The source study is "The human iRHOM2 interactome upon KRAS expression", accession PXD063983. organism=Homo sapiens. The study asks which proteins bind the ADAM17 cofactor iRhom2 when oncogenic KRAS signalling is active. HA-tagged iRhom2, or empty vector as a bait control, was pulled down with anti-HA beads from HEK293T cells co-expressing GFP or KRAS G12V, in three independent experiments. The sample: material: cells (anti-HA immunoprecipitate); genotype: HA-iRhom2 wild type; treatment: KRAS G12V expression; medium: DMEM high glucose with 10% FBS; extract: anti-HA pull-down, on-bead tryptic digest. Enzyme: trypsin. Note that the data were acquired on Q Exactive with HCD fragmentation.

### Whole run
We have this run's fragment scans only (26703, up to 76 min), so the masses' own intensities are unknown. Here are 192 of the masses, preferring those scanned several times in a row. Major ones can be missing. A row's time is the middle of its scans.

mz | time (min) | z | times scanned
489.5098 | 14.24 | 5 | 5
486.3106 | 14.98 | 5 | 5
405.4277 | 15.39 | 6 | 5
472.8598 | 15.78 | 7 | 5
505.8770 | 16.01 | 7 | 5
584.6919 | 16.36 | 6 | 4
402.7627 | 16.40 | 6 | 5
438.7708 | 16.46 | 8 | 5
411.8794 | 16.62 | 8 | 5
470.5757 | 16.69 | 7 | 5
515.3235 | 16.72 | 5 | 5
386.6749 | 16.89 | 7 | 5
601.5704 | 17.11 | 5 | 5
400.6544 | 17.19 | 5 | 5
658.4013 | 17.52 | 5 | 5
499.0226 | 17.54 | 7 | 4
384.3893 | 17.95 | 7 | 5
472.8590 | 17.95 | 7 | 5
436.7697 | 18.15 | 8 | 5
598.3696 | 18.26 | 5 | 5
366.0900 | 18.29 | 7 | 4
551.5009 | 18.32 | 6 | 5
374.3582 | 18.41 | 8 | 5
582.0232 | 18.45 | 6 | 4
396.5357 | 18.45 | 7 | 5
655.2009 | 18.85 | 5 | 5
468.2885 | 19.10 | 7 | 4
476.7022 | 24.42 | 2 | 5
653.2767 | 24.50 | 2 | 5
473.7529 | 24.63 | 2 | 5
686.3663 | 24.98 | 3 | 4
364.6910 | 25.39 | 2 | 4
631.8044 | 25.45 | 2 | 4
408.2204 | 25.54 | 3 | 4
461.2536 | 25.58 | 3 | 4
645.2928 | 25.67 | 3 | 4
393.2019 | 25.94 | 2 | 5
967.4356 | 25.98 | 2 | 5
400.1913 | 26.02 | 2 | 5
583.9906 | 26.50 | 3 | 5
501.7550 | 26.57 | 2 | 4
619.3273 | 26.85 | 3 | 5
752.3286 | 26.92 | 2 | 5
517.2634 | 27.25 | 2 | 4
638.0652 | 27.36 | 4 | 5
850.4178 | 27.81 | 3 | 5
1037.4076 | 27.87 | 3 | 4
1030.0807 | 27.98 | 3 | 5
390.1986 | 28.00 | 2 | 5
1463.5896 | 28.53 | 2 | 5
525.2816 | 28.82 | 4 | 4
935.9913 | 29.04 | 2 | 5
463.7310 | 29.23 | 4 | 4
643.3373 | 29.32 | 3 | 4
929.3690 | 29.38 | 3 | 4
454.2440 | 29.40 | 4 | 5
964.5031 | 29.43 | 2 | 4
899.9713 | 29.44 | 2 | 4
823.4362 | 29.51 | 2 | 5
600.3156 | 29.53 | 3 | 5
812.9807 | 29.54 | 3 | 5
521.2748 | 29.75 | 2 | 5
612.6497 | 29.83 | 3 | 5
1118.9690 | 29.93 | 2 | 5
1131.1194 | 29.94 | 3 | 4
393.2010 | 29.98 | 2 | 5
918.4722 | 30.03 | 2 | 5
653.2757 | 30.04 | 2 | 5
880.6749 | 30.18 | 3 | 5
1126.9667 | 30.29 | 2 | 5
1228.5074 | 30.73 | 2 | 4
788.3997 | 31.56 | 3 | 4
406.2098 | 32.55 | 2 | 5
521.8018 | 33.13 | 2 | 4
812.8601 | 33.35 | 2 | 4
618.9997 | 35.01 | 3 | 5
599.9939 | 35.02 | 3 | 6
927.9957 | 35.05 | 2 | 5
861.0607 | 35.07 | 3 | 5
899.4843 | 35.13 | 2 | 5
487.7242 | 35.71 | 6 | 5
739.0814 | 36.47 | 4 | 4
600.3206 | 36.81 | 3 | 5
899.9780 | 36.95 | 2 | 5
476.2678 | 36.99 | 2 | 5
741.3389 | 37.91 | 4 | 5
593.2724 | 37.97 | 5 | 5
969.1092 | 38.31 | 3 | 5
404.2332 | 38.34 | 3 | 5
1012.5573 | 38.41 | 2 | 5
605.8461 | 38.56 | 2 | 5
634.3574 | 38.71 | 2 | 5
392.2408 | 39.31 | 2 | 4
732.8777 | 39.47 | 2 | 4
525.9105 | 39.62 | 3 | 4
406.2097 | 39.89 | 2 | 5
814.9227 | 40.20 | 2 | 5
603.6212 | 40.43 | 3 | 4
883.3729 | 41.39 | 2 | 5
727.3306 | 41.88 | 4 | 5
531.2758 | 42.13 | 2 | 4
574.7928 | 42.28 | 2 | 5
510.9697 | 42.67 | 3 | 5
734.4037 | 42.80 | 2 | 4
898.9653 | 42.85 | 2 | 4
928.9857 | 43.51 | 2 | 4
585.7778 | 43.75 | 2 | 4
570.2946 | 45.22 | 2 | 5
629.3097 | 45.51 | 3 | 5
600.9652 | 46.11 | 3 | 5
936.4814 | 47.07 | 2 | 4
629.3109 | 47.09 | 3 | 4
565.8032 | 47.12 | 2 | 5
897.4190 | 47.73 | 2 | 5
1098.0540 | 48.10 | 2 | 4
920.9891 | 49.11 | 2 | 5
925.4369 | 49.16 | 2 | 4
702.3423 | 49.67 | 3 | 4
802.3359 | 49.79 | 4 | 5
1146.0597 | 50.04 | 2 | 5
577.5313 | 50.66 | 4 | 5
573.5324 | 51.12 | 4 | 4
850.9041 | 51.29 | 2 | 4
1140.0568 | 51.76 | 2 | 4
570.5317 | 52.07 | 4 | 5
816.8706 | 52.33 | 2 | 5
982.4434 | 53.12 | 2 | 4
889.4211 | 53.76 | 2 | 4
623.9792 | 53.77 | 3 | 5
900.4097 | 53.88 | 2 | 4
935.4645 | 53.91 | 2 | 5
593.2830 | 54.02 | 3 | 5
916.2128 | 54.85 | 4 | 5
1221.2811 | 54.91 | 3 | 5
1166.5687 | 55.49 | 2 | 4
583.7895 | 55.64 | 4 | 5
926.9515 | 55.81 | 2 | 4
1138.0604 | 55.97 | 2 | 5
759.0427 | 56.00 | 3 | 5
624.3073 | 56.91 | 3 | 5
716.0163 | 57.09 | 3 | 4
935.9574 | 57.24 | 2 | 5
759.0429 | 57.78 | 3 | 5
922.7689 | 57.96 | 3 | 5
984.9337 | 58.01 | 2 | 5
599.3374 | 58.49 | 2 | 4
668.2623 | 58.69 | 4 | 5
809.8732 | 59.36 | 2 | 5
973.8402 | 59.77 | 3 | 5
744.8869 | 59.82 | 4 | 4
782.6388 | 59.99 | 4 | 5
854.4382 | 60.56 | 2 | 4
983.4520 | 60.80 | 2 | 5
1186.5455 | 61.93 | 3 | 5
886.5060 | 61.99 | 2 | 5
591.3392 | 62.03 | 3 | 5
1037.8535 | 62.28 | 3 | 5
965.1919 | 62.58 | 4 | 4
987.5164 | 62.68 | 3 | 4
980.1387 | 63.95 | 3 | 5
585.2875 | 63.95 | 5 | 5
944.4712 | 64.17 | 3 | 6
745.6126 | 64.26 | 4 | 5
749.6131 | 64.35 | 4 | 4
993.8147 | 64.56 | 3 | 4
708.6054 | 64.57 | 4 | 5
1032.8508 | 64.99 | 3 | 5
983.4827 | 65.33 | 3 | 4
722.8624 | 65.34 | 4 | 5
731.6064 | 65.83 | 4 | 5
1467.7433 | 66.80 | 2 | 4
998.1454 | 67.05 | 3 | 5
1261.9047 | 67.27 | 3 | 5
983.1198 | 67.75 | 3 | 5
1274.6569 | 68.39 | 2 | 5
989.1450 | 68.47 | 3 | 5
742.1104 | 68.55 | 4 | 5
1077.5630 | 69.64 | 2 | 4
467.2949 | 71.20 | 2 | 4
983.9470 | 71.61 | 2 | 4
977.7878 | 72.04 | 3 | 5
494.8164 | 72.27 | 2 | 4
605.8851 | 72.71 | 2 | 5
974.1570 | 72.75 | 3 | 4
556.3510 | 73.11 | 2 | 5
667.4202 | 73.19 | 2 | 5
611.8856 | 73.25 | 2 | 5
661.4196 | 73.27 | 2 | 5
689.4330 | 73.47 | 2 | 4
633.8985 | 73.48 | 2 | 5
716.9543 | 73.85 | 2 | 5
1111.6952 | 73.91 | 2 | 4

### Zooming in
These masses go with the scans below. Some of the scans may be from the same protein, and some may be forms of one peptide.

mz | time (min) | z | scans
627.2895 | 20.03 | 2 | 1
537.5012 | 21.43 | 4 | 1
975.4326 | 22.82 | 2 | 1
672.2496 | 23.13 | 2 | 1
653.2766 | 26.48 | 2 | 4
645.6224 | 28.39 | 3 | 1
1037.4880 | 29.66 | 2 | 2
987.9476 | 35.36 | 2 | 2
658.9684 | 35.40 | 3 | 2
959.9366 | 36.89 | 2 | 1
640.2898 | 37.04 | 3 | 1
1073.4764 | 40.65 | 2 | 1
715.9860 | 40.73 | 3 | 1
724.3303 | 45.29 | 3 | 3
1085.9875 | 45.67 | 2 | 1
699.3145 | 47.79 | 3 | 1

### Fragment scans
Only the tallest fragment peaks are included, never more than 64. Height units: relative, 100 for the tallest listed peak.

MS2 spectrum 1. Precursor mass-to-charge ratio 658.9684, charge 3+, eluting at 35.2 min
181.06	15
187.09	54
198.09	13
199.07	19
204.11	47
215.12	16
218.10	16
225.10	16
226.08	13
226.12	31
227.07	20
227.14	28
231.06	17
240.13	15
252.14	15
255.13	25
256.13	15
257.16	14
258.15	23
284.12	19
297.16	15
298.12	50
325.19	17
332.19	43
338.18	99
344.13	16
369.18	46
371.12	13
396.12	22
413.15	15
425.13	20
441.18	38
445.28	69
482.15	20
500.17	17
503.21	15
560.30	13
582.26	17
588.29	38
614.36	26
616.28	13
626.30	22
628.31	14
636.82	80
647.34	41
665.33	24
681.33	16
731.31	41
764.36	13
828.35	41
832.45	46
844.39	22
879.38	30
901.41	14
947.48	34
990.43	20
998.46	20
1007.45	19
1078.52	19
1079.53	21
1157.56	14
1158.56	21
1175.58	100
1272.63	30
Candidate peptides:
- WQDDTGPPMDK(cam)SDLGQK, probability 90%
From: Inactive rhomboid protein 2 (RHBDF2, Q6PJF5)
Assignments:
- int. GPP, 252.14
- int. TGP, 256.13
- y2-H2O, 257.16
- y2-NH3, 258.15
- b2-NH3, 298.12
- y3, 332.19
- int. PMD, 344.13
- b3-NH3, 413.15
- int. PPMD, 441.18
- y4, 445.28
- int. DK(cam)SD, 503.21
- y5, 560.30
- y10++, 588.29
- int. PPMDK(cam), 626.30
- y11-NH3++, 628.31
- y11++, 636.82
- y6, 647.34
- y12++, 665.33
- int. PMDK(cam)SD, 731.31
- y14-H2O++, 764.36
- y7, 832.45
- y8, 947.48
- y9, 1078.52
- y9 isotope, 1079.53
- y10-H2O, 1157.56
- y10-NH3, 1158.56
- y10, 1175.58
- y11, 1272.63

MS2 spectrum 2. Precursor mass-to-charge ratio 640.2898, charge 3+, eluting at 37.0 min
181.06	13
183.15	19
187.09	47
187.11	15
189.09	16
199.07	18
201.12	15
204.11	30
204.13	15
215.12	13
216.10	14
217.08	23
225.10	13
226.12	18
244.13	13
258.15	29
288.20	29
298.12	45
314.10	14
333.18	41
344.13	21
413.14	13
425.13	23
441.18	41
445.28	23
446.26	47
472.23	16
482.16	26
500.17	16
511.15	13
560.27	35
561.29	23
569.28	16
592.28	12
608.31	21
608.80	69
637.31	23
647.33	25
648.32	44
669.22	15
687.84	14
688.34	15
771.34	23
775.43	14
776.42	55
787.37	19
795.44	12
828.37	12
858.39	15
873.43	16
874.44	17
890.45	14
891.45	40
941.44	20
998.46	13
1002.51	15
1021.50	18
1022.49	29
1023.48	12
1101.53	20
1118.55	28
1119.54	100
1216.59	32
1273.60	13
Against scan 1, this peptide measures about 56.04 Da lighter. Shifted by that mass, divided by the ion's charge: that scan's y7 to 776.42, y8 to 891.45, y9 to 1022.49, y10 to 1119.54, y10++ to 560.27.
Candidate peptides:
- WQDDTGPPMDKSDLGQ(deam)K, probability 95%
From: Inactive rhomboid protein 2 (RHBDF2, Q6PJF5)
Assignments:
- int. DT-CO, 189.09
- int. DT-H2O, 199.07
- y4-NH3++, 215.12
- int. DT, 217.08
- int. DK, 244.13
- y2-H2O, 258.15
- b2-NH3, 298.12
- y3, 333.18
- int. PMD, 344.13
- b3-NH3, 413.14
- int. PPMD, 441.18
- y4, 446.26
- int. PMDK, 472.23
- y10++, 560.27
- y5, 561.29
- int. PPMDK, 569.28
- y11++, 608.80
- y12++, 637.31
- y6, 648.32
- y13++, 687.84
- y13++ isotope, 688.34
- y7, 776.42
- y16-NH3++, 858.39
- y8-H2O, 873.43
- y8-H2O isotope, 874.44
- y8, 891.45
- y9, 1022.49
- y10-H2O, 1101.53
- y10, 1119.54
- y11, 1216.59
- y12, 1273.60

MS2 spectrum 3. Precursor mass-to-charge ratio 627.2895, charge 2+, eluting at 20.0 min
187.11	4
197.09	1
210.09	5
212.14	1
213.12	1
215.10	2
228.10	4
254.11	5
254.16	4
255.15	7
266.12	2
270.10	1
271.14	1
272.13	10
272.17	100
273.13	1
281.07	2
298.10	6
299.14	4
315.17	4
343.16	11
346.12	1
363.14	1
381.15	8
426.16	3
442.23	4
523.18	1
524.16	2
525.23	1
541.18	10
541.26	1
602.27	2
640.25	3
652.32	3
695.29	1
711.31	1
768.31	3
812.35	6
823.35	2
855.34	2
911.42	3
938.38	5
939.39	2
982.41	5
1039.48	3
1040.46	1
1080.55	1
Candidate peptides:
- (+26)-TSGAVC(cam)HQDPR, probability 85%
- other, probability 15%
From: Inactive rhomboid protein 2 (RHBDF2, Q6PJF5)
Assignments:
- a2, 187.11
- b2-H2O, 197.09
- b2, 215.10
- b3-H2O, 254.11
- y2-H2O, 254.16
- y2-NH3, 255.15
- int. HQ, 266.12
- int. C(cam)H-CO, 270.10
- b3, 272.13
- y2, 272.17
- int. C(cam)H, 298.10
- a4, 315.17
- b4, 343.16
- int. HQD, 381.15
- int. C(cam)HQ, 426.16
- b5, 442.23
- int. VC(cam)HQ, 525.23
- int. C(cam)HQD, 541.18
- b6, 602.27
- y5, 652.32
- y6, 812.35
- y7, 911.42
- b9, 982.41
- y9, 1039.48

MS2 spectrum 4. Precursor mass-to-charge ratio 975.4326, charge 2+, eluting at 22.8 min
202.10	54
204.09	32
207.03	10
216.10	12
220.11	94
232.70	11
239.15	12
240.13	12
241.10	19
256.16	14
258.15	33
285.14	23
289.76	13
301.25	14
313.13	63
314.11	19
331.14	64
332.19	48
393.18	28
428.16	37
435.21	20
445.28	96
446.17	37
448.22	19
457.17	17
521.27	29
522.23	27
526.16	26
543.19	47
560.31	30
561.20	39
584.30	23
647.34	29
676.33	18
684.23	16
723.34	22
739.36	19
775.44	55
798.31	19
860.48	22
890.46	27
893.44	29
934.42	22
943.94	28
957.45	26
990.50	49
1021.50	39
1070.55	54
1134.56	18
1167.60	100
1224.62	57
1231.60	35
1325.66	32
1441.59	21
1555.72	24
Relative to scan 1, this peptide measures about 25.03 Da lighter. The peaks in common include scan 1's y3, y4, y5 and y6.
Candidate peptides:
- W(ox)QDDTGPPM(ox)DKSDLGQK, probability 65%
- W(ox)QDDTGPP(ox)MDKSDLGQK, probability 5%
- other, probability 30%
From: Inactive rhomboid protein 2 (RHBDF2, Q6PJF5), if the peptide is right
Assignments (top candidate):
- y2-NH3, 258.15
- b2-H2O, 313.13
- b2-NH3, 314.11
- b2, 331.14
- y3, 332.19
- b3-H2O, 428.16
- y4, 445.28
- b3, 446.17
- int. PPM(ox)D, 457.17
- b4-H2O, 543.19
- y5, 560.31
- b4, 561.20
- y6, 647.34
- y7, 775.44
- b7-H2O, 798.31
- y8, 890.46
- y10-CH4SO, 1070.55
- y10, 1134.56
- y11-CH4SO, 1167.60
- y11, 1231.60
- b13-CH4SO, 1441.59

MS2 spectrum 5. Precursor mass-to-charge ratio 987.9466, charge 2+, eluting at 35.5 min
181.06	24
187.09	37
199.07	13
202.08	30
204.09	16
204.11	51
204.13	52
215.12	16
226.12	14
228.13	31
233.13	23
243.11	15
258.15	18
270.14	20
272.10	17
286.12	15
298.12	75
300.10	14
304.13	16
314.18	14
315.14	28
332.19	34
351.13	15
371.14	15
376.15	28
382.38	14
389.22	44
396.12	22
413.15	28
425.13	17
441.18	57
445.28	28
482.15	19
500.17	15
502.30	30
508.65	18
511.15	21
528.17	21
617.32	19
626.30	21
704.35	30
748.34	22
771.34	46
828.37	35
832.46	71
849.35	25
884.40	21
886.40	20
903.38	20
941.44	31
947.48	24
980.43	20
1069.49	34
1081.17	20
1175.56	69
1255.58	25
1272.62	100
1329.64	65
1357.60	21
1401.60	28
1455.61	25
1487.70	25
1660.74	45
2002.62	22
Candidate peptides: unidentified

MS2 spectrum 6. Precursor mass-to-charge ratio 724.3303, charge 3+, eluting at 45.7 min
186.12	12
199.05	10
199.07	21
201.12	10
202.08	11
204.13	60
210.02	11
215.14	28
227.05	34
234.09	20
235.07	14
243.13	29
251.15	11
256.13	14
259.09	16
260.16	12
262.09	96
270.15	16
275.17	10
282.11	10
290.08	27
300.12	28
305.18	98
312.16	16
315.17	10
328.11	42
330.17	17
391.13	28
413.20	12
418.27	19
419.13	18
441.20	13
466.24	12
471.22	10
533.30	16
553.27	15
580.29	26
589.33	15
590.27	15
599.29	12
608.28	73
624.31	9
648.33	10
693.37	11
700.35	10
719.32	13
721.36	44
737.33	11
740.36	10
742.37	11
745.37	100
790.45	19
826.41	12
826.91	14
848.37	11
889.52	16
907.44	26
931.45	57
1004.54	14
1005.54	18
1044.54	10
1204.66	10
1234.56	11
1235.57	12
Candidate peptides: no confident match

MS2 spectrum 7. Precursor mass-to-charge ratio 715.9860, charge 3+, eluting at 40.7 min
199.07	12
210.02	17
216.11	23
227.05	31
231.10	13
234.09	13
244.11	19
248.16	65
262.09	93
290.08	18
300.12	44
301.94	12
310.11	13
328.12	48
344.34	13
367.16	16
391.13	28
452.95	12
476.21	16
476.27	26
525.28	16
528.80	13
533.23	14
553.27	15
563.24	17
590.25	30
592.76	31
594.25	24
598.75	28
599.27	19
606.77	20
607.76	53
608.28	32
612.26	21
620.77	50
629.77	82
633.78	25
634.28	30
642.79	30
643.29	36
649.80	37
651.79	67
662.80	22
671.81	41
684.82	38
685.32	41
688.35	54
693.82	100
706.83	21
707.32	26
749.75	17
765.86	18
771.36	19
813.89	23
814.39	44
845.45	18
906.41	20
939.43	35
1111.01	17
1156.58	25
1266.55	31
Candidate peptides:
- TC(cam)EEPASSGAHIW(diox)PDDITK, probability 40%
- other, probability 60%
From: Inactive rhomboid protein 2 (RHBDF2, Q6PJF5), if the peptide is right
Assignments:
- a2, 234.09
- y2, 248.16
- b2, 262.09
- int. PDD, 328.12
- b3, 391.13
- y4, 476.27
- b12++, 620.77
- y6, 688.35
- y15++, 813.89
- y15++ isotope, 814.39

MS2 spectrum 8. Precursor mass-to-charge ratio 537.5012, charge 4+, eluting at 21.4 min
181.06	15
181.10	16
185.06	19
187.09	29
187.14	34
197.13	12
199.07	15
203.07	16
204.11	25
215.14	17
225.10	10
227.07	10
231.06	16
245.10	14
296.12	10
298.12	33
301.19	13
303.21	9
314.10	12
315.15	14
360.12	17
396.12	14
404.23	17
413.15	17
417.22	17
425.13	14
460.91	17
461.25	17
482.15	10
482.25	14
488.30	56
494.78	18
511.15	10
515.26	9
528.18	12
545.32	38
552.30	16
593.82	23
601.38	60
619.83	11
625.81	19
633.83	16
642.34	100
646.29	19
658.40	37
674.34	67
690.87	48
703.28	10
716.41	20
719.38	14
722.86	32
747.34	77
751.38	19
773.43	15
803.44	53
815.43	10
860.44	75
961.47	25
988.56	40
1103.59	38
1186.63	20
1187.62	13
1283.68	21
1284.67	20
Relative to scan 1, the neutral mass is about 172.09 Da heavier. Moved by the same mass, divided by the ion's charge: scan 1's y10++ to 674.34 (y11++ here), y11++ to 722.86 (y12++ here), y12++ to 751.38 (y13++ here).
Candidate peptides:
- WQDDTGPPM(ox)DK(cam)SDLGQKR, probability 90%
From: Inactive rhomboid protein 2 (RHBDF2, Q6PJF5)
Assignments:
- b2-NH3, 298.12
- y5++, 301.19
- y2, 303.21
- b2, 315.15
- int. PM(ox)D, 360.12
- b3-NH3, 413.15
- y12+++, 482.25
- y4, 488.30
- y8++, 494.78
- b4-NH3, 528.18
- y9++, 552.30
- y10-CH4SO++, 593.82
- y5, 601.38
- y10++, 625.81
- y11-CH4SO++, 642.34
- y11++, 674.34
- y12-CH4SO++, 690.87
- y6, 716.41
- y13-CH4SO++, 719.38
- y12++, 722.86
- y13++, 751.38
- y7, 803.44
- y8, 988.56
- y9, 1103.59
- y10-CH4SO, 1186.63

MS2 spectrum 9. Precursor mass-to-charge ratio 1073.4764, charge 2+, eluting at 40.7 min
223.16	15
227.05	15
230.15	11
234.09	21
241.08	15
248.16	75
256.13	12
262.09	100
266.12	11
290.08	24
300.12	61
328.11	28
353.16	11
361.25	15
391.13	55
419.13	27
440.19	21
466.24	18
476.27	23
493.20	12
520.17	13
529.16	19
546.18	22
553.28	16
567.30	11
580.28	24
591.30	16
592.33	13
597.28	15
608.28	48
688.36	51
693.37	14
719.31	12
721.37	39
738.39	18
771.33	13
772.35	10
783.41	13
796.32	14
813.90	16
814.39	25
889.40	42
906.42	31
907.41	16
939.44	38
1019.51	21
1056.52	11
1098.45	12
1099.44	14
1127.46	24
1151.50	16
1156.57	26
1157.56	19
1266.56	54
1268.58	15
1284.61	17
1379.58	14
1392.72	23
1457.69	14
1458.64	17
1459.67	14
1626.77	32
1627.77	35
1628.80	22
Candidate peptides:
- TC(cam)EEPASSGAHIW(diox)PDDITK, probability 90%
From: Inactive rhomboid protein 2 (RHBDF2, Q6PJF5)
Assignments:
- y2-H2O, 230.15
- a2, 234.09
- y2, 248.16
- int. PAS, 256.13
- b2, 262.09
- int. GAH, 266.12
- int. PDD, 328.11
- int. SGAH, 353.16
- y3, 361.25
- b3, 391.13
- int. C(cam)EE, 419.13
- y4, 476.27
- b4, 520.17
- int. W(diox)PDD, 546.18
- y5, 591.30
- y6, 688.36
- y15++, 813.90
- y15++ isotope, 814.39
- y7-NH3, 889.40
- y7, 906.42
- y8, 1019.51
- b11, 1127.46
- y9, 1156.57
- y11, 1284.61
- y15, 1626.77
- y15 isotope, 1627.77

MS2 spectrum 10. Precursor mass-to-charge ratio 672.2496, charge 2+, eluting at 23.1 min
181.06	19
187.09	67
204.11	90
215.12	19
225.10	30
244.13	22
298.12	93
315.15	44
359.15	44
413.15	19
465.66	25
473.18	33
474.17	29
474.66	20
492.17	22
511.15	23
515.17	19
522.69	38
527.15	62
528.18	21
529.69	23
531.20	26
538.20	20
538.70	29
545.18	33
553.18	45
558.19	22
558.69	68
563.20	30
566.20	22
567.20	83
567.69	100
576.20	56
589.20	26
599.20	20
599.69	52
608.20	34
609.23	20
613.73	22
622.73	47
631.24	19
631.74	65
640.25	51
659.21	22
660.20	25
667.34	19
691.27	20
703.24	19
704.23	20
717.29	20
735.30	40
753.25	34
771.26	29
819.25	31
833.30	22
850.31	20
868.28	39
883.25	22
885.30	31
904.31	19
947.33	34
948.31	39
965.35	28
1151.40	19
Candidate peptides: none found

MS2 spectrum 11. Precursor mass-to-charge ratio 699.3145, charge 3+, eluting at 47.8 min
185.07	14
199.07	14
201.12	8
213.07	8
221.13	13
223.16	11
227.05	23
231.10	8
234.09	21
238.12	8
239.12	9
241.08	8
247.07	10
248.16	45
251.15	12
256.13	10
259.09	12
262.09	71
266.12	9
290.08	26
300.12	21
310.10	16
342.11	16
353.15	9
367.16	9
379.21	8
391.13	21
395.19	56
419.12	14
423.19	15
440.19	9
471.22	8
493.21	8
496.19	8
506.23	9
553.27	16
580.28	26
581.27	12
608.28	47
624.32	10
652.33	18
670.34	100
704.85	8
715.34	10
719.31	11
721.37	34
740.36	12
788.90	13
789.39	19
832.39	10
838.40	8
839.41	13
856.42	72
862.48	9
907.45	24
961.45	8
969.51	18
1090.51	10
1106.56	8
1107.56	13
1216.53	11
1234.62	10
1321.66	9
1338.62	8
Candidate peptides:
- TC(cam)EEPASSGAHIWPD(-h2o)DITK, probability 45%
- TC(cam)EEPASSGAHIWPDD(-h2o)ITK, probability 40%
- other, probability 15%
From: Inactive rhomboid protein 2 (RHBDF2, Q6PJF5)
Assignments (top candidate):
- a2, 234.09
- int. PAS-H2O, 238.12
- y2, 248.16
- int. PAS, 256.13
- b2, 262.09
- int. GAH, 266.12
- int. PD(-h2o)D, 310.10
- int. SGAH, 353.15
- int. GAHI, 379.21
- b3, 391.13
- int. C(cam)EE, 419.12
- int. PD(-h2o)DI, 423.19
- int. PASSGA, 471.22
- int. WPD(-h2o)D, 496.19
- y6-H2O, 652.33
- y6, 670.34
- y13++, 704.85
- y14++, 740.36
- y15++, 788.90
- y15++ isotope, 789.39
- y7-H2O, 838.40
- y7-NH3, 839.41
- y7, 856.42
- y8, 969.51
- y9, 1106.56
- y11, 1234.62
- y12, 1321.66

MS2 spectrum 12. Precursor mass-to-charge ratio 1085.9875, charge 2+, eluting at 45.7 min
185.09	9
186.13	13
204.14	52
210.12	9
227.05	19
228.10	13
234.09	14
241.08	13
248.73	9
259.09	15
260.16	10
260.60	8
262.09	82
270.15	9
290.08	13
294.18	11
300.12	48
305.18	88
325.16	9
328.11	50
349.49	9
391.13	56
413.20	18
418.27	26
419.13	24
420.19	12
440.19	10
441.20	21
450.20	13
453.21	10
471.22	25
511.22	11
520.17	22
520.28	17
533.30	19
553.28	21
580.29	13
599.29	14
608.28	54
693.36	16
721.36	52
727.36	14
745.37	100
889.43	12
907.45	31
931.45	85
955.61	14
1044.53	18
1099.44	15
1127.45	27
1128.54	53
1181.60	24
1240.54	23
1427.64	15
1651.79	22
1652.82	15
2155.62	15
Candidate peptides: no reliable match

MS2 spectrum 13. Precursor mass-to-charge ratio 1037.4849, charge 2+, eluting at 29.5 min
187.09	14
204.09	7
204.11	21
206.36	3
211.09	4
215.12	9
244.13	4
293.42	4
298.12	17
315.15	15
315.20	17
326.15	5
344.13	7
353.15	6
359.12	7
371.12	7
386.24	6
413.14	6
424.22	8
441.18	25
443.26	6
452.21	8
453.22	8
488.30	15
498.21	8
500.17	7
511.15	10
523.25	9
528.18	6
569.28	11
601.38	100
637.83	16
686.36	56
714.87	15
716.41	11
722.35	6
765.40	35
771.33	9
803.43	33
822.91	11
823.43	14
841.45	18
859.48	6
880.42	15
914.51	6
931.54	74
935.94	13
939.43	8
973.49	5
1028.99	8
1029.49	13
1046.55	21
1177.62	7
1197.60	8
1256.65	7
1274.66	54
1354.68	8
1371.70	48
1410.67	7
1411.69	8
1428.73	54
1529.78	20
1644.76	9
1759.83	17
Against scan 8, the neutral mass is about 73.02 Da lighter. Recurring here: scan 8's b2, y4, y5, y6 and y7. Moved by the same mass, divided by the ion's charge: scan 8's y11++ to 637.83, y12++ to 686.36, y13++ to 714.87.
Candidate peptides:
- WQDDTGPPMDKSDLGQKR, probability 99%
From: Inactive rhomboid protein 2 (RHBDF2, Q6PJF5)
Assignments:
- int. DK, 244.13
- b2-NH3, 298.12
- b2, 315.15
- int. PPM, 326.15
- int. PMD, 344.13
- int. QDD, 359.12
- b3-NH3, 413.14
- int. PPMD, 441.18
- y4, 488.30
- b4-NH3, 528.18
- int. PPMDK, 569.28
- y5, 601.38
- y11++, 637.83
- y12++, 686.36
- y13++, 714.87
- y6, 716.41
- y14++, 765.40
- y7, 803.43
- y15++, 822.91
- y16++, 880.42
- y8-NH3, 914.51
- y8, 931.54
- y17-NH3++, 935.94
- parent-NH3++, 1028.99
- parent-NH3++ isotope, 1029.49
- y9, 1046.55
- y10, 1177.62
- y11-H2O, 1256.65
- y11, 1274.66
- y12-NH3, 1354.68
- y12, 1371.70
- y13-NH3, 1411.69
- y13, 1428.73
- y14, 1529.78
- y16, 1759.83

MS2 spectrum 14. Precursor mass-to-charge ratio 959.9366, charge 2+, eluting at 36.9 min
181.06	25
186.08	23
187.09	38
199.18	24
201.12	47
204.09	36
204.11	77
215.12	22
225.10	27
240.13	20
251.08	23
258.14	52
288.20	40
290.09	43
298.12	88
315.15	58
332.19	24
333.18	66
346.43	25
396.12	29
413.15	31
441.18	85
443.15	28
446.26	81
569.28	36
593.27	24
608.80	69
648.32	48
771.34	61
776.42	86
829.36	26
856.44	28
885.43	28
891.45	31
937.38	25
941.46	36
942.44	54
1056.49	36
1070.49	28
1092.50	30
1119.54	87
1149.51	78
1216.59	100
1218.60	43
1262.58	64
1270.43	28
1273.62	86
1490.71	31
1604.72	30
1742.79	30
Same neutral mass as scan 2, in a different charge state and at about the same time. Shared peaks include scan 2's y4, y6, y7, y8, y10, y11, y11++ and y12.
Candidate peptides:
- WQDDTGPPMDKSDLGQ(deam)K, probability 90%
From: Inactive rhomboid protein 2 (RHBDF2, Q6PJF5)
Assignments:
- y2-H2O, 258.14
- b2-NH3, 298.12
- b2, 315.15
- y3, 333.18
- b3-NH3, 413.15
- int. PPMD, 441.18
- y4, 446.26
- int. PPMDK, 569.28
- y11++, 608.80
- y6, 648.32
- y7, 776.42
- y8, 891.45
- y10, 1119.54
- y11, 1216.59
- y12, 1273.62
- y15, 1604.72

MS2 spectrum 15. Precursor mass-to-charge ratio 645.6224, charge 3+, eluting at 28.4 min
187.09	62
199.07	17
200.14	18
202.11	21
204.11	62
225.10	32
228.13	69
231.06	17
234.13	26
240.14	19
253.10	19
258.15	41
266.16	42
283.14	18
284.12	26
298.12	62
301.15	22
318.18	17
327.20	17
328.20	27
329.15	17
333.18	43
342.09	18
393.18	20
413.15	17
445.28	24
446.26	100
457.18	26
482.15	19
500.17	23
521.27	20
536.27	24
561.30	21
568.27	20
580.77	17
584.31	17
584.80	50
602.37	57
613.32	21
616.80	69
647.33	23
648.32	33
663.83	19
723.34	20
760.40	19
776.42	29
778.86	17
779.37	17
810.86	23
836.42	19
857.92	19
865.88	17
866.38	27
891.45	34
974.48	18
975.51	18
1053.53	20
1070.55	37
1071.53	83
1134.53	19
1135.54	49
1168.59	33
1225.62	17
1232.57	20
Against scan 14, this peptide measures about 15.99 Da heavier. The peaks in common include that scan's y3, y4, y6, y7 and y8. Moved by the same mass, divided by the ion's charge: scan 14's y10 to 1135.54, y11++ to 616.80.
Candidate peptides:
- WQDDTGPPM(ox)DKSDLGQ(deam)K, probability 95%
From: Inactive rhomboid protein 2 (RHBDF2, Q6PJF5)
Assignments:
- y2-H2O, 258.15
- b2-NH3, 298.12
- y3, 333.18
- b3-NH3, 413.15
- y4, 446.26
- int. PPM(ox)D, 457.18
- y10-CH4SO++, 536.27
- y5, 561.30
- y10++, 568.27
- y11-CH4SO++, 584.80
- y11++, 616.80
- y6, 648.32
- y7, 776.42
- y15-CH4SO++, 778.86
- y15-CH4SO++ isotope, 779.37
- y15++, 810.86
- y16-H2O++, 865.88
- y16-NH3++, 866.38
- y8, 891.45
- y9-CH4SO, 974.48
- y10-CH4SO, 1071.53
- y10, 1135.54
- y11-CH4SO, 1168.59
- y12-CH4SO, 1225.62

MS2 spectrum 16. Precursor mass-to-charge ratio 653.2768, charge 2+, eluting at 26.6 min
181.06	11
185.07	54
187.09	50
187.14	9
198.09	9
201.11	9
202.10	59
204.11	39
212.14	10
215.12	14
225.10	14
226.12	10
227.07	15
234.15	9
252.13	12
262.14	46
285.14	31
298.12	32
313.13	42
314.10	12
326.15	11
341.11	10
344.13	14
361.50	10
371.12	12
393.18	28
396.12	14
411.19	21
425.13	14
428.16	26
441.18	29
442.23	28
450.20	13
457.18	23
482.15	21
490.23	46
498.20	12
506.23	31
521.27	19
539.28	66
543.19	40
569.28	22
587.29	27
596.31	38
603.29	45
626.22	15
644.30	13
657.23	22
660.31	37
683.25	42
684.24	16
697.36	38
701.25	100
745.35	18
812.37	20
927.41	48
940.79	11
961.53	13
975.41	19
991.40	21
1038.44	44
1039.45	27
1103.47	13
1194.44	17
Compared with scan 13, this peptide measures about 768.42 Da lighter. Shifted by that mass: that scan's y12 to 603.29 (y5 here), y13 to 660.31 (y6 here), y16 to 991.40 (y9 here).
Candidate peptides:
- WQDDTGPPM(ox)DK, probability 75%
- W(ox)QDDTGPPMDK, probability 15%
From: Inactive rhomboid protein 2 (RHBDF2, Q6PJF5)
Assignments (top candidate):
- y2, 262.14
- b2-NH3, 298.12
- y4-CH4SO, 442.23
- y4, 506.23
- y5-CH4SO, 539.28
- y6-CH4SO, 596.31
- y5, 603.29
- y6, 660.31
- y7-CH4SO, 697.36
- y9-CH4SO, 927.41
- y9, 991.40

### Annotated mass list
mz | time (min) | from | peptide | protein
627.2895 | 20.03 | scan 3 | (+26)-TSGAVC(cam)HQDPR | RHBDF2
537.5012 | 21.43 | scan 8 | WQDDTGPPM(ox)DK(cam)SDLGQKR | RHBDF2
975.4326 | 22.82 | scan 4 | W(ox)QDDTGPPM(ox)DKSDLGQK (uncertain) | RHBDF2, if the peptide is right
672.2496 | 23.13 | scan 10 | unlabelled | -
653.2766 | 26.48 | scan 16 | WQDDTGPPM(ox)DK (site uncertain) | RHBDF2
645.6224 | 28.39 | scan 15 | WQDDTGPPM(ox)DKSDLGQ(deam)K | RHBDF2
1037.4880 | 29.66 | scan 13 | WQDDTGPPMDKSDLGQKR | RHBDF2
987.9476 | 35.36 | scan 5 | unlabelled | -
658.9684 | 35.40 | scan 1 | WQDDTGPPMDK(cam)SDLGQK | RHBDF2
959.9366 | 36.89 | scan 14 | WQDDTGPPMDKSDLGQ(deam)K | RHBDF2
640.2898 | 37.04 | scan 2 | WQDDTGPPMDKSDLGQ(deam)K | RHBDF2
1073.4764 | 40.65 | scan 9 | TC(cam)EEPASSGAHIW(diox)PDDITK | RHBDF2
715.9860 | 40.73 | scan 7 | TC(cam)EEPASSGAHIW(diox)PDDITK (only a guess) | RHBDF2, if the peptide is right
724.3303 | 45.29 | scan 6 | unlabelled | -
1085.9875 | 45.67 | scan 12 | unlabelled | -
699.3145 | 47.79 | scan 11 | TC(cam)EEPASSGAHIWPD(-h2o)DITK (site uncertain) | RHBDF2

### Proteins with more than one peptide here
- Scans 1, 2, 3, 8, 9, 11, 13, 14, 15 and 16: 5 peptides of Inactive rhomboid protein 2 (RHBDF2, Q6PJF5). These scans cover residues 526-573 of its 856 residues. Scans 4 and 7 may belong here too.